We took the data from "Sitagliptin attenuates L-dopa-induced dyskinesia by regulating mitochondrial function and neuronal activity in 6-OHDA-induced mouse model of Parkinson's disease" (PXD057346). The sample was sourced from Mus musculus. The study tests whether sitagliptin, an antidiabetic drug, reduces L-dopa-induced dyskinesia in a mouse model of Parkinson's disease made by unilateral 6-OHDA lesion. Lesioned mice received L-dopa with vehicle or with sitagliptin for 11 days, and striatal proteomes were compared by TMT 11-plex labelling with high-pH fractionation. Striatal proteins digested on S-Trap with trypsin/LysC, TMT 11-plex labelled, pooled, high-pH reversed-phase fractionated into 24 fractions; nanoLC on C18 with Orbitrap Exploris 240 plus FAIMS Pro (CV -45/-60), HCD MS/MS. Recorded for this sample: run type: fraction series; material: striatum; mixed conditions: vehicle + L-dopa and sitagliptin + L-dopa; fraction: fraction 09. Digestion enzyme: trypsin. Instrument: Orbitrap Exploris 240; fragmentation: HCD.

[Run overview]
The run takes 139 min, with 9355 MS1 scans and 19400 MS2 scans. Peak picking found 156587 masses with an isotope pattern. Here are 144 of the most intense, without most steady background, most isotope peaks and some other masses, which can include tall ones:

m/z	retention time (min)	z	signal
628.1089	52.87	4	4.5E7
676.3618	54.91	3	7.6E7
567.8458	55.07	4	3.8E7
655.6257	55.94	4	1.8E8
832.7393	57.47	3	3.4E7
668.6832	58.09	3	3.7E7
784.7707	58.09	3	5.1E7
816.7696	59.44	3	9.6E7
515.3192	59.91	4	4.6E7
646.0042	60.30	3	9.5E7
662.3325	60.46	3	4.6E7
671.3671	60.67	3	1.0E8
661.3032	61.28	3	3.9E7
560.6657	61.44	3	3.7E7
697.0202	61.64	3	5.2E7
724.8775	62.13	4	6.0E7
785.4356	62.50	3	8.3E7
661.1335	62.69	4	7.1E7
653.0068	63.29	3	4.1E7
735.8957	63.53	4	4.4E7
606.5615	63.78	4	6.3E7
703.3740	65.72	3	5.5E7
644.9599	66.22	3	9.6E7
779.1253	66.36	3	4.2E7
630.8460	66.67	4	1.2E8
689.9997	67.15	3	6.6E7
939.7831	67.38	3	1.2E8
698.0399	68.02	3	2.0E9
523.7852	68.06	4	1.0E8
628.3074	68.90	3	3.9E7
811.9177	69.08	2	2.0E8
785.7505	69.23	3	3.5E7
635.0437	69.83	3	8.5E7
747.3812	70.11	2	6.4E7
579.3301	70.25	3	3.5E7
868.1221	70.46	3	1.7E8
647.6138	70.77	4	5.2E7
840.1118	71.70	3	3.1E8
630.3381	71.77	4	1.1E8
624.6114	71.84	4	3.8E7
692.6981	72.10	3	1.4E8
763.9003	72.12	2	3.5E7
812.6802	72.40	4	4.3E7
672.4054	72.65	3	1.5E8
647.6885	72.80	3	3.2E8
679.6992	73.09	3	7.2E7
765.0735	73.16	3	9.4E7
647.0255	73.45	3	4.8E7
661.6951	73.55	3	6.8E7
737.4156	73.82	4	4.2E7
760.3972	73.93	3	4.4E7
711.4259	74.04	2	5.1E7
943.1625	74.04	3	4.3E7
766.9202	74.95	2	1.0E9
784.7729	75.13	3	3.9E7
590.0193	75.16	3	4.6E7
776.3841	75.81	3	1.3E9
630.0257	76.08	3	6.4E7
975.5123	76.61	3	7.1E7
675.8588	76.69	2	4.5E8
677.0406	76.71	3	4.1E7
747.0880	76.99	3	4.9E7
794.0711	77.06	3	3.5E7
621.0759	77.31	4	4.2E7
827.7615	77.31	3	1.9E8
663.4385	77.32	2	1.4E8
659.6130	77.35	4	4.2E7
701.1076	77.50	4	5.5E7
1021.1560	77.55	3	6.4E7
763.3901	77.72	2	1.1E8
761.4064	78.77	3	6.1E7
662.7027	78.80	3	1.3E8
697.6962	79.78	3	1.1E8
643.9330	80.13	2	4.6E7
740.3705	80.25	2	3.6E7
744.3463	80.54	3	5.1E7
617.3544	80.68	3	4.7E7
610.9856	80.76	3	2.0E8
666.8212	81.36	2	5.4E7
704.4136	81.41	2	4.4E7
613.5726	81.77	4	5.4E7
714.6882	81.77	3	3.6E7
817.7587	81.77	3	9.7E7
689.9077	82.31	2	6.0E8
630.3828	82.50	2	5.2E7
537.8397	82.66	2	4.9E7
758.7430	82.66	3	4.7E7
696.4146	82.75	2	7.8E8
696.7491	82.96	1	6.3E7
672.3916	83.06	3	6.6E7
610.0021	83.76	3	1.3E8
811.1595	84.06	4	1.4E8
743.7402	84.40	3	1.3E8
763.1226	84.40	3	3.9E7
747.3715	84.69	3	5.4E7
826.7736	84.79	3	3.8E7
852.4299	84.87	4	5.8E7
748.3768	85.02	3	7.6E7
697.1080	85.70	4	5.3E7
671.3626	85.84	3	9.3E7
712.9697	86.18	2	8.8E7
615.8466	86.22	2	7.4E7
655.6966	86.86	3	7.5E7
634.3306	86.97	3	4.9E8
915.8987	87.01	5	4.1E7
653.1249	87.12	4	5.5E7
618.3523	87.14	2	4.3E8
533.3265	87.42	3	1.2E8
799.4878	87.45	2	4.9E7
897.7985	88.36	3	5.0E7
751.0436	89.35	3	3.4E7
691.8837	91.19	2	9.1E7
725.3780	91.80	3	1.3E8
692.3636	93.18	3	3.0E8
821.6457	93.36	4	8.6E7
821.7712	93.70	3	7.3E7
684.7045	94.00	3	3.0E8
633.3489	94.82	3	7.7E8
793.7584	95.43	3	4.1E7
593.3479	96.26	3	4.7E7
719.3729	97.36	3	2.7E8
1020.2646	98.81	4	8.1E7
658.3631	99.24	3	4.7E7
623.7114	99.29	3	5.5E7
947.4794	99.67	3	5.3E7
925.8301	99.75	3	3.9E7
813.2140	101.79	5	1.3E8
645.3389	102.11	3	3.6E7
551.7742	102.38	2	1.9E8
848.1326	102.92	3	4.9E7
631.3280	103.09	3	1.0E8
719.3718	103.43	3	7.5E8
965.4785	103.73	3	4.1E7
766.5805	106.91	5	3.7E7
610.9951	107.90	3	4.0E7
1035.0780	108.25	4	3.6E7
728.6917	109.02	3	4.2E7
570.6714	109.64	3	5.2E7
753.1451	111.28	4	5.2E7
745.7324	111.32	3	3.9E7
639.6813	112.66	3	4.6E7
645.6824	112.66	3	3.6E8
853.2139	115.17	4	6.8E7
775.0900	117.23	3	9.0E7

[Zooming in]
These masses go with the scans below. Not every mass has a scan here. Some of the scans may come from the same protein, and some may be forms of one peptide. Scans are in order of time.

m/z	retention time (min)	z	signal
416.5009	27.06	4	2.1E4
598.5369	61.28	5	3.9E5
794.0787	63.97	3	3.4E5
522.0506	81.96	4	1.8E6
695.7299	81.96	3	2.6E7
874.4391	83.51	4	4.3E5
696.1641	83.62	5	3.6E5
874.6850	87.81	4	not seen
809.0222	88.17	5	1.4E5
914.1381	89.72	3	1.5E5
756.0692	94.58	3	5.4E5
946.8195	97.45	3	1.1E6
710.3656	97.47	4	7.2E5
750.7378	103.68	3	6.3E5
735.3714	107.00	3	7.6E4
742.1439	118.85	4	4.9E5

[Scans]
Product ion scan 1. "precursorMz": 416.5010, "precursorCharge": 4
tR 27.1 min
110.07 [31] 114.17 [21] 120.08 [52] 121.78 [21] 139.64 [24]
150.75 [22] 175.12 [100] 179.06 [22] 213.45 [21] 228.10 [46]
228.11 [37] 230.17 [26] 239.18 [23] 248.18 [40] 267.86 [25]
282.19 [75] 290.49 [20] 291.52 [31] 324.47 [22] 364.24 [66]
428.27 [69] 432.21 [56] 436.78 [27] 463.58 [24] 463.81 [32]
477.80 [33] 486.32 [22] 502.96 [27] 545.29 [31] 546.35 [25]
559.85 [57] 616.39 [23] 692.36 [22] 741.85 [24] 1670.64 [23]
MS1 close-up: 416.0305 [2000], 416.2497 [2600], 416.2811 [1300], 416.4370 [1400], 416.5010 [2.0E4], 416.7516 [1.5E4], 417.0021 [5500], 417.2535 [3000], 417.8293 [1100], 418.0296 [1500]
Assignment: [TMT6plex]-RK[TMT6plex]EVFIQER
Chance of being right: 99%
Alternatives: nothing close
What each peak is:
- y_1, 175.12
- y_3, 432.21
- y_4, 545.29
- y_5, 692.36
- b_3(2+), 436.78
- b_3(3+), 291.52
- b_4(2+), 486.32
- b_5(2+), 559.85
- b_6(2+), 616.39
- b_3-NH3(2+), 428.27
- b_4-NH3(2+), 477.80
- imm. F, 120.08
- whole tag, 230.17

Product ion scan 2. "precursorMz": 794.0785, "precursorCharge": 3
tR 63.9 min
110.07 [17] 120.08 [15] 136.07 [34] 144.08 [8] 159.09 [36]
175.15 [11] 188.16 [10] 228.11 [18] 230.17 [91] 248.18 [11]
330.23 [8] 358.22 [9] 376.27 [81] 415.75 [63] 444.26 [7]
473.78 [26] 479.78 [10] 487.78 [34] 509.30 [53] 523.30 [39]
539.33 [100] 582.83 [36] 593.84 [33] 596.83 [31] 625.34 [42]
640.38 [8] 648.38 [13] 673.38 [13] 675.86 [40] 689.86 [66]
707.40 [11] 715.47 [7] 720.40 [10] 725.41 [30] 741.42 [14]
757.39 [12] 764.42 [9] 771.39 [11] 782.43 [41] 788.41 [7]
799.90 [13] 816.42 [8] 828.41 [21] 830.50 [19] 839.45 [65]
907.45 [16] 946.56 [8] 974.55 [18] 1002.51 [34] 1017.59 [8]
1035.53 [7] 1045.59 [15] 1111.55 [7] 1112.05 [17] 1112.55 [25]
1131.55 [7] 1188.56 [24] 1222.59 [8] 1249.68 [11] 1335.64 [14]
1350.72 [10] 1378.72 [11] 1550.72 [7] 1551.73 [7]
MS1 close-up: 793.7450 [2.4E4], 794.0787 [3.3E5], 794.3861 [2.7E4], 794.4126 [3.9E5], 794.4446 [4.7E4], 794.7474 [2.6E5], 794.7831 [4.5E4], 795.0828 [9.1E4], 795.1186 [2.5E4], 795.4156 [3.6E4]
Assignment: [TMT6plex]-QK[TMT6plex]DGSAFGEYGGWYK[TMT6plex]
Chance of being right: 99%
Alternatives: nothing close
What each peak is:
- y_1, 376.27
- y_2, 539.33
- y_3, 725.41
- y_4, 782.43
- y_5, 839.45
- y_6, 1002.51
- y_7, 1131.55
- y_8, 1188.56
- y_9, 1335.64
- y_12, 1550.72
- b_1, 358.22
- b_2, 715.47
- b_3, 830.50
- b_3(2+), 415.75
- b_4(2+), 444.26
- b_5, 974.55
- b_5(2+), 487.78
- b_6, 1045.59
- b_6(2+), 523.30
- b_7(2+), 596.83
- b_8, 1249.68
- b_8(2+), 625.34
- b_9, 1378.72
- b_9(2+), 689.86
- b_10(2+), 771.39
- b_11(2+), 799.90
- b_12(2+), 828.41
- y_3-H2O, 707.40
- y_4-H2O, 764.42
- a_1, 330.23
- a_5, 946.56
- a_6, 1017.59
- a_9, 1350.72
- precursor-NH3(3+), 788.41
- imm. F, 120.08
- imm. Y, 136.07
- imm. W, 159.09
- whole tag, 230.17
- y_12+i, 1551.73

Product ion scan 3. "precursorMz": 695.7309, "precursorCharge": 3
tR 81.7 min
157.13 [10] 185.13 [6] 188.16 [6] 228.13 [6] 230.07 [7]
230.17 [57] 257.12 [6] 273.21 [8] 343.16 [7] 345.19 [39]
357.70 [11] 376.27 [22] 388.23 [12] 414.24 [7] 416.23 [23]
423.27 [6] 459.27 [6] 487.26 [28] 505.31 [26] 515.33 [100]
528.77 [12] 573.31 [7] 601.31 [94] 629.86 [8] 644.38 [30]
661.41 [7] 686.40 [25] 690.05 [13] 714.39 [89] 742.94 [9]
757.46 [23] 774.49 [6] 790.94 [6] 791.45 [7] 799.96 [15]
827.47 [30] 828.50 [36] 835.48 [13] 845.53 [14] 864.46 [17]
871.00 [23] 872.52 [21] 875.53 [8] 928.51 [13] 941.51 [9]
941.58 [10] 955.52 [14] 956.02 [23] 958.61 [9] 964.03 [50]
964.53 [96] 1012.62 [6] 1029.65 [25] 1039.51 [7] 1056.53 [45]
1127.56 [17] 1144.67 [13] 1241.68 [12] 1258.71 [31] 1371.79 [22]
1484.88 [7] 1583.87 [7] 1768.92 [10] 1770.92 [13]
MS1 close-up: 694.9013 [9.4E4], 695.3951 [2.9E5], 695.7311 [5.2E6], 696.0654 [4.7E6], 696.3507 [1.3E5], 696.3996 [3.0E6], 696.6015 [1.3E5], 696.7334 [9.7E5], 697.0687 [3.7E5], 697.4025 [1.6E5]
Assignment: [TMT6plex]-DAANLLNDALAIREK[TMT6plex]
Chance of being right: 99%
Alternatives: nothing close
What each peak is:
- y_1, 376.27
- y_2, 505.31
- y_3, 661.41
- y_4, 774.49
- y_5, 845.53
- y_5(2+), 423.27
- y_6, 958.61
- y_7, 1029.65
- y_7(2+), 515.33
- y_8, 1144.67
- y_9, 1258.71
- y_9(2+), 629.86
- y_10, 1371.79
- y_10(2+), 686.40
- y_11, 1484.88
- y_11(2+), 742.94
- y_12(2+), 799.96
- y_13(2+), 835.48
- y_14(2+), 871.00
- b_1, 345.19
- b_2, 416.23
- b_3, 487.26
- b_4, 601.31
- b_5, 714.39
- b_6, 827.47
- b_7, 941.51
- b_8, 1056.53
- b_9, 1127.56
- b_13(2+), 790.94
- y_3-NH3, 644.38
- y_4-NH3, 757.46
- y_5-NH3, 828.50
- y_6-NH3, 941.58
- y_7-NH3, 1012.62
- y_9-NH3, 1241.68
- y_12-NH3(2+), 791.45
- b_8-NH3, 1039.51
- a_2, 388.23
- a_3, 459.27
- a_4, 573.31
- precursor-NH3(3+), 690.05
- int. AL-CO, 157.13
- int. AL, 185.13
- int. NL, 228.13
- int. ND, 230.07
- int. AAN, 257.12
- int. LND, 343.16
- whole tag, 230.17

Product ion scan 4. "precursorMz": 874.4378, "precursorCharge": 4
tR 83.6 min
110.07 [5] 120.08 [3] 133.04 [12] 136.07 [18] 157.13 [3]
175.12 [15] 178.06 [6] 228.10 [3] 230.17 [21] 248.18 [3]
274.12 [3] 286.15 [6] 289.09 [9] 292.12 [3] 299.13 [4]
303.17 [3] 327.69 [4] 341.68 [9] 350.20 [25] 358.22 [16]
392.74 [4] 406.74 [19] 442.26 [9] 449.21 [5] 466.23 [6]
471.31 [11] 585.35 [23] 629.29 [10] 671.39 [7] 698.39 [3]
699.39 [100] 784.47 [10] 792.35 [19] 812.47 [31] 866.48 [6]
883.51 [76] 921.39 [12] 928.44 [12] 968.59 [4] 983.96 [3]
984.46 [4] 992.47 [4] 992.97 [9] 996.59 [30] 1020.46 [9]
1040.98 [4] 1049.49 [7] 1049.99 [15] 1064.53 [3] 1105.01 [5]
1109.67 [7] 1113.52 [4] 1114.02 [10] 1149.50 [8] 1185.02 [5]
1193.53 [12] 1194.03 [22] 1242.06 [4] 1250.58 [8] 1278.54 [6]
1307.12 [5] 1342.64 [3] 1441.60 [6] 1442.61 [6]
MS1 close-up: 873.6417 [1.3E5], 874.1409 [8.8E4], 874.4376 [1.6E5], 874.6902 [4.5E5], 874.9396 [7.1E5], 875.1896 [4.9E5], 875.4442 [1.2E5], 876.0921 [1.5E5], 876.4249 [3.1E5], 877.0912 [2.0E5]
Assignment: [TMT6plex]-QLNNLALLC[Carbamidomethyl]QNQGK[TMT6plex]YEEVEYYYQR
Chance of being right: 99%
Alternatives: nothing close
What each peak is:
- y_1, 175.12
- y_2, 303.17
- y_3, 466.23
- y_4, 629.29
- y_5, 792.35
- y_6, 921.39
- y_7, 1020.46
- y_8, 1149.50
- y_9, 1278.54
- y_10, 1441.60
- y_12(2+), 928.44
- y_13(2+), 992.47
- y_14(2+), 1049.49
- y_15(2+), 1113.52
- y_16(2+), 1193.53
- b_1, 358.22
- b_2, 471.31
- b_3, 585.35
- b_4, 699.39
- b_5, 812.47
- b_6, 883.51
- b_7, 996.59
- b_8, 1109.67
- y_2-NH3, 286.15
- y_3-NH3, 449.21
- y_13-NH3(2+), 983.96
- y_14-NH3(2+), 1040.98
- y_15-NH3(2+), 1105.01
- y_16-NH3(2+), 1185.02
- b_6-NH3, 866.48
- a_4, 671.39
- a_5, 784.47
- a_7, 968.59
- int. LC[Carbamidomethyl], 274.12
- int. C[Carbamidomethyl]Q, 289.09
- int. YQ, 292.12
- imm. C(cam), 133.04
- imm. Y, 136.07
- whole tag, 230.17
- y_13-NH3(2+)+i, 984.46
- y_13(2+)+i, 992.97
- y_14(2+)+i, 1049.99
- y_16(2+)+i, 1194.03
- y_10+i, 1442.61

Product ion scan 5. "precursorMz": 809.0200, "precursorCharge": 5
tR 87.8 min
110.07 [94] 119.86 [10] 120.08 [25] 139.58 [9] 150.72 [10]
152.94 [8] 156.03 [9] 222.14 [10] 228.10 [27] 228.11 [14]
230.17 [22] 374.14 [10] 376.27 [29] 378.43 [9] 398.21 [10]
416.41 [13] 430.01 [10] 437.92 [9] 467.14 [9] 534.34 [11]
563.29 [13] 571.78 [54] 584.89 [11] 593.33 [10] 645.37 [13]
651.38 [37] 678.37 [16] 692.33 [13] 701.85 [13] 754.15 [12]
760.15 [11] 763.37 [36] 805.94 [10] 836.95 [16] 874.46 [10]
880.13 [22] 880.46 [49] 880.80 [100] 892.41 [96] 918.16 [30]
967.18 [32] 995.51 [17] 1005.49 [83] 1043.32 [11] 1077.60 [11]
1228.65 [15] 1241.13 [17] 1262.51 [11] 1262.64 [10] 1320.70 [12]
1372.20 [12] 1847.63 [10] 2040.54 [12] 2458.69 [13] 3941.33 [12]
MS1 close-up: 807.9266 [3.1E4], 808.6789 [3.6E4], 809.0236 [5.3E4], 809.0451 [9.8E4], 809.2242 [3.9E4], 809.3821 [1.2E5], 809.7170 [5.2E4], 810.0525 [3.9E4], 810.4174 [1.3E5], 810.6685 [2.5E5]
Assignment: [TMT6plex]-GFEEAEIHFLPSYK[TMT6plex]FDIGK[TMT6plex]DTYDSTSK[TMT6plex]
Chance of being right: 90%
Alternatives: nothing close
What each peak is:
- y_1, 376.27
- y_4, 651.38
- y_11(2+), 836.95
- y_17(3+), 880.46
- y_18(3+), 918.16
- y_19(3+), 967.18
- b_3, 563.29
- b_4, 692.33
- b_5, 763.37
- b_6, 892.41
- b_7, 1005.49
- b_8(2+), 571.78
- b_10(2+), 701.85
- int. IHF, 398.21
- imm. H, 110.07
- imm. F, 120.08
- whole tag, 230.17
- y_17(3+)+i, 880.80

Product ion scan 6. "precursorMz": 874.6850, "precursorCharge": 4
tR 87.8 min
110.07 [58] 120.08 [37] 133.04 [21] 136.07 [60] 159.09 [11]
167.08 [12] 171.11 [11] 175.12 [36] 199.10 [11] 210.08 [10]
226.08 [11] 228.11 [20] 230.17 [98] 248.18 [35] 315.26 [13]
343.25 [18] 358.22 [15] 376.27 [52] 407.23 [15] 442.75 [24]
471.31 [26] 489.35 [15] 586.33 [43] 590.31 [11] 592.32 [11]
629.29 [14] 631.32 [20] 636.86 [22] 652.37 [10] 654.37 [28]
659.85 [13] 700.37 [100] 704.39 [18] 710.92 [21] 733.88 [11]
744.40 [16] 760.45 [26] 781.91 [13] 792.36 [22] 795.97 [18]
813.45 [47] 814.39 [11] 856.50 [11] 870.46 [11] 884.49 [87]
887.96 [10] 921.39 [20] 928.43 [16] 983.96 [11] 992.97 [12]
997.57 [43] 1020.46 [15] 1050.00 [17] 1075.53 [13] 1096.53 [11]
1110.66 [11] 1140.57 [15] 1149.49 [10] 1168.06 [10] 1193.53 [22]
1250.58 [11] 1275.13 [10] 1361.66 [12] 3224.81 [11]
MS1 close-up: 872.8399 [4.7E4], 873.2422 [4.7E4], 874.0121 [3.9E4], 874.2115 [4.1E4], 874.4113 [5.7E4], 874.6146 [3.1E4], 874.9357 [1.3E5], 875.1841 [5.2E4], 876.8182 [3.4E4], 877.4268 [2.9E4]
Against scan 4, the neutral mass is about 0.99 Da heavier. Shared peaks include scan 4's y_1, y_4, y_5, y_6, y_7, y_8, y_12(2+) and y_16(2+). Shifted by that mass: that scan's b_3 to 586.33, b_4 to 700.37, b_5 to 813.45, b_6 to 884.49, b_7 to 997.57.
Assignment: [TMT6plex]-QLN[Deamidated]NLALLC[Carbamidomethyl]QNQGK[TMT6plex]YEEVEYYYQR
Chance of being right: 98%
Alternatives: nothing close
What each peak is:
- y_1, 175.12
- y_4, 629.29
- y_5, 792.36
- y_6, 921.39
- y_7, 1020.46
- y_8, 1149.49
- y_12(2+), 928.43
- y_16(2+), 1193.53
- b_1, 358.22
- b_2, 471.31
- b_3, 586.33
- b_4, 700.37
- b_5, 813.45
- b_6, 884.49
- b_7, 997.57
- b_8, 1110.66
- y_13-NH3(2+), 983.96
- a_6, 856.50
- imm. C(cam), 133.04
- imm. Y, 136.07
- whole tag, 230.17

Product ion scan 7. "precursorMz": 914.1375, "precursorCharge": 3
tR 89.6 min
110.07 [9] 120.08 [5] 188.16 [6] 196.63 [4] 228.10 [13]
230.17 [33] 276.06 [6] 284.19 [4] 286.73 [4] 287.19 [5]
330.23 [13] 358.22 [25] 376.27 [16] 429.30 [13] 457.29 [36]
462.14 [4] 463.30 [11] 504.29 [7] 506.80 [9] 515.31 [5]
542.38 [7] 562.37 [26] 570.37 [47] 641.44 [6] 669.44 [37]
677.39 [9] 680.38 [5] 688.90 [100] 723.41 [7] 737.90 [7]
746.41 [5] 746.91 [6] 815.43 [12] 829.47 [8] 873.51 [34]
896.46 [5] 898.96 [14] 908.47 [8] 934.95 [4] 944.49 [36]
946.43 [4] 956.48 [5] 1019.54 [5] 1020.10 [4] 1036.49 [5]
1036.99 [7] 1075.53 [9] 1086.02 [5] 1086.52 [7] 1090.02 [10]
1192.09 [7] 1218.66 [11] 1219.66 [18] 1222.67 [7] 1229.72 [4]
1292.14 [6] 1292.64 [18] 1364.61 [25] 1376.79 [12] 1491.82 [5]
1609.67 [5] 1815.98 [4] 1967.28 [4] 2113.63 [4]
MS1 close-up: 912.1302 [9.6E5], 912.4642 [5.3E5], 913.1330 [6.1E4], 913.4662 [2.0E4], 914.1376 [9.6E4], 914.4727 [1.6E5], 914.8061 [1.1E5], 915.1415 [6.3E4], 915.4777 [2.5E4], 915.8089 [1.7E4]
Assignment: [TMT6plex]-GAVLVC[Carbamidomethyl]DMSSN[Deamidated]FLSRPVDVSK[TMT6plex]
Chance of being right: 99%
Alternatives: nothing close
What each peak is:
- y_1, 376.27
- y_2, 463.30
- y_3, 562.37
- y_4, 677.39
- y_6, 873.51
- y_7(2+), 515.31
- y_9, 1229.72
- y_10, 1376.79
- y_10(2+), 688.90
- y_11, 1491.82
- y_11(2+), 746.41
- y_14(2+), 898.96
- y_15(2+), 956.48
- y_16(2+), 1036.49
- y_17(2+), 1086.02
- y_19(2+), 1192.09
- b_1, 287.19
- b_2, 358.22
- b_3, 457.29
- b_4, 570.37
- b_5, 669.44
- b_6, 829.47
- b_7, 944.49
- b_8, 1075.53
- b_11, 1364.61
- b_18(2+), 1090.02
- y_7-NH3(2+), 506.80
- y_10-NH3(2+), 680.38
- y_11-NH3(2+), 737.90
- a_2, 330.23
- a_3, 429.30
- a_4, 542.38
- a_5, 641.44
- precursor-NH3(3+), 908.47
- int. C[Carbamidomethyl]D, 276.06
- int. AVL, 284.19
- int. FLSR, 504.29
- imm. F, 120.08
- whole tag, 230.17
- y_11(2+)+i, 746.91
- y_16(2+)+i, 1036.99
- y_17(2+)+i, 1086.52

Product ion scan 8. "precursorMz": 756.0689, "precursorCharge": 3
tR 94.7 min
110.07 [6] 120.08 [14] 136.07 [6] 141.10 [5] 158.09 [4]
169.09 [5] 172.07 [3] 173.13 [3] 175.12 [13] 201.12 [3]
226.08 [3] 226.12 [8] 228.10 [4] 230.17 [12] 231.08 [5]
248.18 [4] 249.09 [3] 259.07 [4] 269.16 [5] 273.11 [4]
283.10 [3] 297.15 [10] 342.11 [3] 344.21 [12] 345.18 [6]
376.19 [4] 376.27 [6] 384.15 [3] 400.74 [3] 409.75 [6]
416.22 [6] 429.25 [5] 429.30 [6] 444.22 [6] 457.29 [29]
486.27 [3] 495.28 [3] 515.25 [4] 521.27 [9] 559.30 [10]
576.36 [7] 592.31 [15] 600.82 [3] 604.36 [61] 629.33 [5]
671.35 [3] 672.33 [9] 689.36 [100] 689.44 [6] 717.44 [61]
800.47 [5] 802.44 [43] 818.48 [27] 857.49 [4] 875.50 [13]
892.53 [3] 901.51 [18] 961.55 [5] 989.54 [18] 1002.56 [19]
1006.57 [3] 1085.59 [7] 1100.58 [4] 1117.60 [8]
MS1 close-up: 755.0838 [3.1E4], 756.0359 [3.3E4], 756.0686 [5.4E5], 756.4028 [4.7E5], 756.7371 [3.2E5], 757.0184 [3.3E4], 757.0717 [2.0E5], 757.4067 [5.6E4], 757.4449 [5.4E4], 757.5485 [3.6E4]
Assignment: [TMT6plex]-NLFLTGNQM[Oxidation]TVLPAGAFAR
Chance of being right: 99%
Alternatives: nothing close
What each peak is:
- y_1, 175.12
- y_5, 521.27
- y_6, 592.31
- y_7, 689.36
- y_7(2+), 345.18
- y_8, 802.44
- y_9, 901.51
- y_10, 1002.56
- b_1, 344.21
- b_2, 457.29
- b_3, 604.36
- b_4, 717.44
- b_5, 818.48
- b_6, 875.50
- b_7, 989.54
- b_8, 1117.60
- y_1-NH3, 158.09
- y_3-NH3, 376.19
- y_7-NH3, 672.33
- y_11-CH4SO, 1085.59
- b_5-H2O, 800.47
- b_6-H2O, 857.49
- b_8-NH3, 1100.58
- a_2, 429.30
- a_3, 576.36
- a_4, 689.44
- a_7, 961.55
- int. PA-CO, 141.10
- int. PA, 169.09
- int. GN, 172.07
- int. TV-CO, 173.13
- int. TV, 201.12
- int. PAG, 226.12
- int. M[Oxidation]T-H2O, 231.08
- int. M[Oxidation]T, 249.09
- int. TGN, 273.11
- int. PAGA, 297.15
- int. PAGAF, 444.22
- int. PAGAFA, 515.25
- imm. F, 120.08
- whole tag, 230.17

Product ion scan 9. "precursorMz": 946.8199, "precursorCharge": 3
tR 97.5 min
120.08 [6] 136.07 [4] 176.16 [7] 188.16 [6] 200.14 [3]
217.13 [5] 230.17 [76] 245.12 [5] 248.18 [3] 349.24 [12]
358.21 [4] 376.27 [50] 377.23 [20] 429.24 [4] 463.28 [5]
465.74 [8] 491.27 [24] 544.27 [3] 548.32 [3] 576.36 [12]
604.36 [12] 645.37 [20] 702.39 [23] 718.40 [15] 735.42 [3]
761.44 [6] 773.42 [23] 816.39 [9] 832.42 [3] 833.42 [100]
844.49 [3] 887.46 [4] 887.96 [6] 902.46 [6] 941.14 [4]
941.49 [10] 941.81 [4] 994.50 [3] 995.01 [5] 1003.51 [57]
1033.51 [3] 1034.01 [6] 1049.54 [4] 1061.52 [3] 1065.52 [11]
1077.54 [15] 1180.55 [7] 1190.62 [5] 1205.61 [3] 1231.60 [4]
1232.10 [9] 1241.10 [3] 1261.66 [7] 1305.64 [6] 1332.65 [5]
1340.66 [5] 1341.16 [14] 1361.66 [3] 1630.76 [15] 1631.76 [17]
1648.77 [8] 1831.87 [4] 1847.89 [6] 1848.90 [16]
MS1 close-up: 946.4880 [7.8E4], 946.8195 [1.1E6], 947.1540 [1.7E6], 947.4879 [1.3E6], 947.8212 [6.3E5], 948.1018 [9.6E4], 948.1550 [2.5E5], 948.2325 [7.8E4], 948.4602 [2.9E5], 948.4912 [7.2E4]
Assignment: [TMT6plex]-FNLNDPFLALQRDYEAGPGDK[TMT6plex]
Chance of being right: 99%
Alternatives: nothing close
What each peak is:
- y_1, 376.27
- y_3, 548.32
- y_4, 645.37
- y_5, 702.39
- y_6, 773.42
- y_7, 902.46
- y_8, 1065.52
- y_9, 1180.55
- y_16(2+), 1003.51
- y_20(2+), 1231.60
- b_1, 377.23
- b_2, 491.27
- b_3, 604.36
- b_4, 718.40
- b_5, 833.42
- b_7, 1077.54
- b_8, 1190.62
- b_9, 1261.66
- b_13(2+), 887.46
- b_15(2+), 1033.51
- b_20(2+), 1232.10
- y_16-H2O(2+), 994.50
- y_16-NH3(2+), 995.01
- b_5-NH3, 816.39
- a_1, 349.24
- a_2, 463.28
- a_3, 576.36
- a_7, 1049.54
- precursor-NH3(3+), 941.14
- int. PF-CO, 217.13
- int. PF, 245.12
- int. PFL, 358.21
- int. PFLA, 429.24
- imm. F, 120.08
- imm. Y, 136.07
- whole tag, 230.17
- b_13(2+)+i, 887.96
- b_15(2+)+i, 1034.01

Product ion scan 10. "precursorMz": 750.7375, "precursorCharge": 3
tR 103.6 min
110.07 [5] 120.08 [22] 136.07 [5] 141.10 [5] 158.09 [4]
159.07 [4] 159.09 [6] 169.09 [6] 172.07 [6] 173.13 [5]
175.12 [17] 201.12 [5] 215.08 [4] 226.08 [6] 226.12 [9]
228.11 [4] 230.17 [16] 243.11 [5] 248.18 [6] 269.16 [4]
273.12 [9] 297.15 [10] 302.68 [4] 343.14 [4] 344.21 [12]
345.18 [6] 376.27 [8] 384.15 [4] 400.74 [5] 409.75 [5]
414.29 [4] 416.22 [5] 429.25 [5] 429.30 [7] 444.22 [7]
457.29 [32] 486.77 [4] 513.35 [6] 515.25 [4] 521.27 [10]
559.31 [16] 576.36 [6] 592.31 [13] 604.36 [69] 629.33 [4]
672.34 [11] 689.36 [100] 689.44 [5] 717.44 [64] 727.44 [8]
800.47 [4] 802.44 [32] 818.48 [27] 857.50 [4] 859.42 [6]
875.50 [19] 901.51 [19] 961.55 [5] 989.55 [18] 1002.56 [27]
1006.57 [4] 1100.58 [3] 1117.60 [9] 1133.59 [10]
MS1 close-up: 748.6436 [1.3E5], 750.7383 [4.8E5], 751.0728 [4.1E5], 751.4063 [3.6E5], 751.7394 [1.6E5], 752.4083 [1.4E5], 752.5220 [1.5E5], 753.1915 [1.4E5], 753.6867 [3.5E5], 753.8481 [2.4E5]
Relative to scan 8, this peptide measures about 15.99 Da lighter. Shared peaks include that scan's y_1, y_5, y_6, y_7, y_7(2+), y_8, y_9 and y_10.
Assignment: [TMT6plex]-NLFLTGNQMTVLPAGAFAR
Chance of being right: 99%
Alternatives: nothing close
What each peak is:
- y_1, 175.12
- y_5, 521.27
- y_6, 592.31
- y_7, 689.36
- y_7(2+), 345.18
- y_8, 802.44
- y_9, 901.51
- y_10, 1002.56
- y_11, 1133.59
- b_1, 344.21
- b_2, 457.29
- b_3, 604.36
- b_4, 717.44
- b_5, 818.48
- b_6, 875.50
- b_7, 989.55
- b_8, 1117.60
- y_1-NH3, 158.09
- y_7-NH3, 672.34
- b_5-H2O, 800.47
- b_6-H2O, 857.50
- b_8-NH3, 1100.58
- a_2, 429.30
- a_3, 576.36
- a_4, 689.44
- a_7, 961.55
- int. PA-CO, 141.10
- int. TG, 159.07
- int. PA, 169.09
- int. GN, 172.07
- int. TV-CO, 173.13
- int. TV, 201.12
- int. PAG, 226.12
- int. NQ, 243.11
- int. TGN, 273.12
- int. PAGA, 297.15
- int. PAGAF, 444.22
- int. PAGAFA, 515.25
- imm. F, 120.08
- whole tag, 230.17

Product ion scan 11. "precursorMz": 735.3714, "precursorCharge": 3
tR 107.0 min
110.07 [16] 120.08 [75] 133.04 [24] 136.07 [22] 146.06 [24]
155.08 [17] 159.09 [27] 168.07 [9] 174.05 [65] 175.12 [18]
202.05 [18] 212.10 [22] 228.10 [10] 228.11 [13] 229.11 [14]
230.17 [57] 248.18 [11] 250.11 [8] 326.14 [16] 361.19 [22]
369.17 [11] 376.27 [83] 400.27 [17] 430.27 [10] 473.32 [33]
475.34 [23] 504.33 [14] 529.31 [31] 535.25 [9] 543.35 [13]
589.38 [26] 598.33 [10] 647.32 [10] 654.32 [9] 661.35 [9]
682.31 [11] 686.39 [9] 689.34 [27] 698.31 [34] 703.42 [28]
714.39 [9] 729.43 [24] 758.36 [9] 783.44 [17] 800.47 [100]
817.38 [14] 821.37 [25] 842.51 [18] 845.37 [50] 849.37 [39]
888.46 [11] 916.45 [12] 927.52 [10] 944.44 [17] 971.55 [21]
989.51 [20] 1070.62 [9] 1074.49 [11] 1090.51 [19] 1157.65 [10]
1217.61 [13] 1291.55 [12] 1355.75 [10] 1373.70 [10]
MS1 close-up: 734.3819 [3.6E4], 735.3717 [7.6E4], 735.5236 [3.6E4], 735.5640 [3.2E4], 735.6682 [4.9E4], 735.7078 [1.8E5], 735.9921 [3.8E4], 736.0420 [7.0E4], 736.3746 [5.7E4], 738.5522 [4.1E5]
Assignment: [TMT6plex]-AVEC[Carbamidomethyl]C[Carbamidomethyl]PTSVELWLALAR
Chance of being right: 90%
Alternatives: nothing close
What each peak is:
- y_1, 175.12
- y_4, 430.27
- y_5, 543.35
- y_6, 729.43
- y_7, 842.51
- y_8, 971.55
- y_9, 1070.62
- y_10, 1157.65
- y_12, 1355.75
- b_2, 400.27
- b_3, 529.31
- b_4, 689.34
- b_5, 849.37
- a_4, 661.35
- a_5, 821.37
- imm. C(cam), 133.04
- imm. W, 159.09
- whole tag, 230.17

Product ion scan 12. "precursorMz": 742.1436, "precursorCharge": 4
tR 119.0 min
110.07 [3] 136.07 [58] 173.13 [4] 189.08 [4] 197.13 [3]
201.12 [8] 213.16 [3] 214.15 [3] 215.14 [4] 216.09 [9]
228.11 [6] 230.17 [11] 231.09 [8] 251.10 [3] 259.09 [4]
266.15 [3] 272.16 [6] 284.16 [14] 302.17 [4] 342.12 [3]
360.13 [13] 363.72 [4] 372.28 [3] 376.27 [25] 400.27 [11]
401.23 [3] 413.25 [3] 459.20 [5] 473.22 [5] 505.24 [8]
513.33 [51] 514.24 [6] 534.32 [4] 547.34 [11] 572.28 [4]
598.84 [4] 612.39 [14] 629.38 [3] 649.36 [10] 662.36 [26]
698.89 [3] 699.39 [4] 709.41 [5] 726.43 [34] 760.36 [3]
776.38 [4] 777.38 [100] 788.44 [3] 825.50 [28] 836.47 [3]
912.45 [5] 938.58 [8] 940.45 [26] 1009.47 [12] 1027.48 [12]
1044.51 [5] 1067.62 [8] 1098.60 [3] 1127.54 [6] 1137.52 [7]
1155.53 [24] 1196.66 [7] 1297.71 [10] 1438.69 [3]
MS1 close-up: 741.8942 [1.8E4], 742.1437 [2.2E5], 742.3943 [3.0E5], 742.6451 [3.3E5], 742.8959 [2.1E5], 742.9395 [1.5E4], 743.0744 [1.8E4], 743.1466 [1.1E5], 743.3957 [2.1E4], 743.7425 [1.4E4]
Assignment: [TMT6plex]-GIFDDYSQITSLVTEEIVNVHK[TMT6plex]
Chance of being right: 99%
Alternatives: nothing close
What each peak is:
- y_1, 376.27
- y_2, 513.33
- y_3, 612.39
- y_4, 726.43
- y_4(2+), 363.72
- y_5, 825.50
- y_5(2+), 413.25
- y_6, 938.58
- y_7, 1067.62
- y_7(2+), 534.32
- y_8, 1196.66
- y_8(2+), 598.84
- y_9, 1297.71
- y_9(2+), 649.36
- y_10(2+), 698.89
- b_2, 400.27
- b_3, 547.34
- b_4, 662.36
- b_5, 777.38
- b_6, 940.45
- b_7, 1027.48
- b_8, 1155.53
- y_4-NH3, 709.41
- b_7-H2O, 1009.47
- b_8-H2O, 1137.52
- b_11-H2O, 1438.69
- a_2, 372.28
- a_6, 912.45
- a_8, 1127.54
- int. SL-CO, 173.13
- int. TS, 189.08
- int. IT-H2O, 197.13
- int. SL, 201.12
- int. LV, 213.16
- int. IT, 215.14
- int. SQ, 216.09
- int. TE, 231.09
- int. YS, 251.10
- int. EE, 259.09
- int. ITS-H2O, 284.16
- int. ITS, 302.17
- int. TEE-H2O, 342.12
- int. TEE, 360.13
- int. TSLV, 401.23
- int. VTEE, 459.20
- int. TEEI, 473.22
- imm. H, 110.07
- imm. Y, 136.07
- whole tag, 230.17
- y_10(2+)+i, 699.39

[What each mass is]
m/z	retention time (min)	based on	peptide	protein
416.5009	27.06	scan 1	[TMT6plex]-RK[TMT6plex]EVFIQER	Cttnbp2
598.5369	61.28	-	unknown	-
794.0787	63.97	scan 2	[TMT6plex]-QK[TMT6plex]DGSAFGEYGGWYK[TMT6plex]	Klc1
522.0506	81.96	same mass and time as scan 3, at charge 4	[TMT6plex]-DAANLLNDALAIREK[TMT6plex]	Klc1
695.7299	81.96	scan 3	[TMT6plex]-DAANLLNDALAIREK[TMT6plex]	Klc1
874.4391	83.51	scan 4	[TMT6plex]-QLNNLALLC[Carbamidomethyl]QNQGK[TMT6plex]YEEVEYYYQR	Klc1
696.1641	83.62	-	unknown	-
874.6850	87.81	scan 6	[TMT6plex]-QLN[Deamidated]NLALLC[Carbamidomethyl]QNQGK[TMT6plex]YEEVEYYYQR	Klc1
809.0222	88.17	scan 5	[TMT6plex]-GFEEAEIHFLPSYK[TMT6plex]FDIGK[TMT6plex]DTYDSTSK[TMT6plex]	Inpp5e
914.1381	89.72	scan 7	[TMT6plex]-GAVLVC[Carbamidomethyl]DMSSN[Deamidated]FLSRPVDVSK[TMT6plex]	Psat1
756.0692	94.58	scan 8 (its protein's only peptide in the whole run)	[TMT6plex]-NLFLTGNQM[Oxidation]TVLPAGAFAR	Tpbg (rests on one peptide)
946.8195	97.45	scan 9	[TMT6plex]-FNLNDPFLALQRDYEAGPGDK[TMT6plex]	Cttnbp2
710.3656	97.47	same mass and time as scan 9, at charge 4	[TMT6plex]-FNLNDPFLALQRDYEAGPGDK[TMT6plex]	Cttnbp2
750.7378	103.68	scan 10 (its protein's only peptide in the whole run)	[TMT6plex]-NLFLTGNQMTVLPAGAFAR	Tpbg (rests on one peptide)
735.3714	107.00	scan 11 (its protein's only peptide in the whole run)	[TMT6plex]-AVEC[Carbamidomethyl]C[Carbamidomethyl]PTSVELWLALAR	Prpf6 (rests on one peptide)
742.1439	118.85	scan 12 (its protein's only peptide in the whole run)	[TMT6plex]-GIFDDYSQITSLVTEEIVNVHK[TMT6plex]	Fer (rests on one peptide)

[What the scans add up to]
- Scans 1 and 9: 2 peptides of Cortactin-binding protein 2 (Cttnbp2, B9EJA2). These scans cover residues 66-74 and 78-98 of its 1648 residues.
- Scans 2, 3, 4 and 6: 3 peptides of Kinesin light chain 1 (Klc1, O88447). These scans cover residues 271-285, 339-362 and 439-453 of its 541 residues.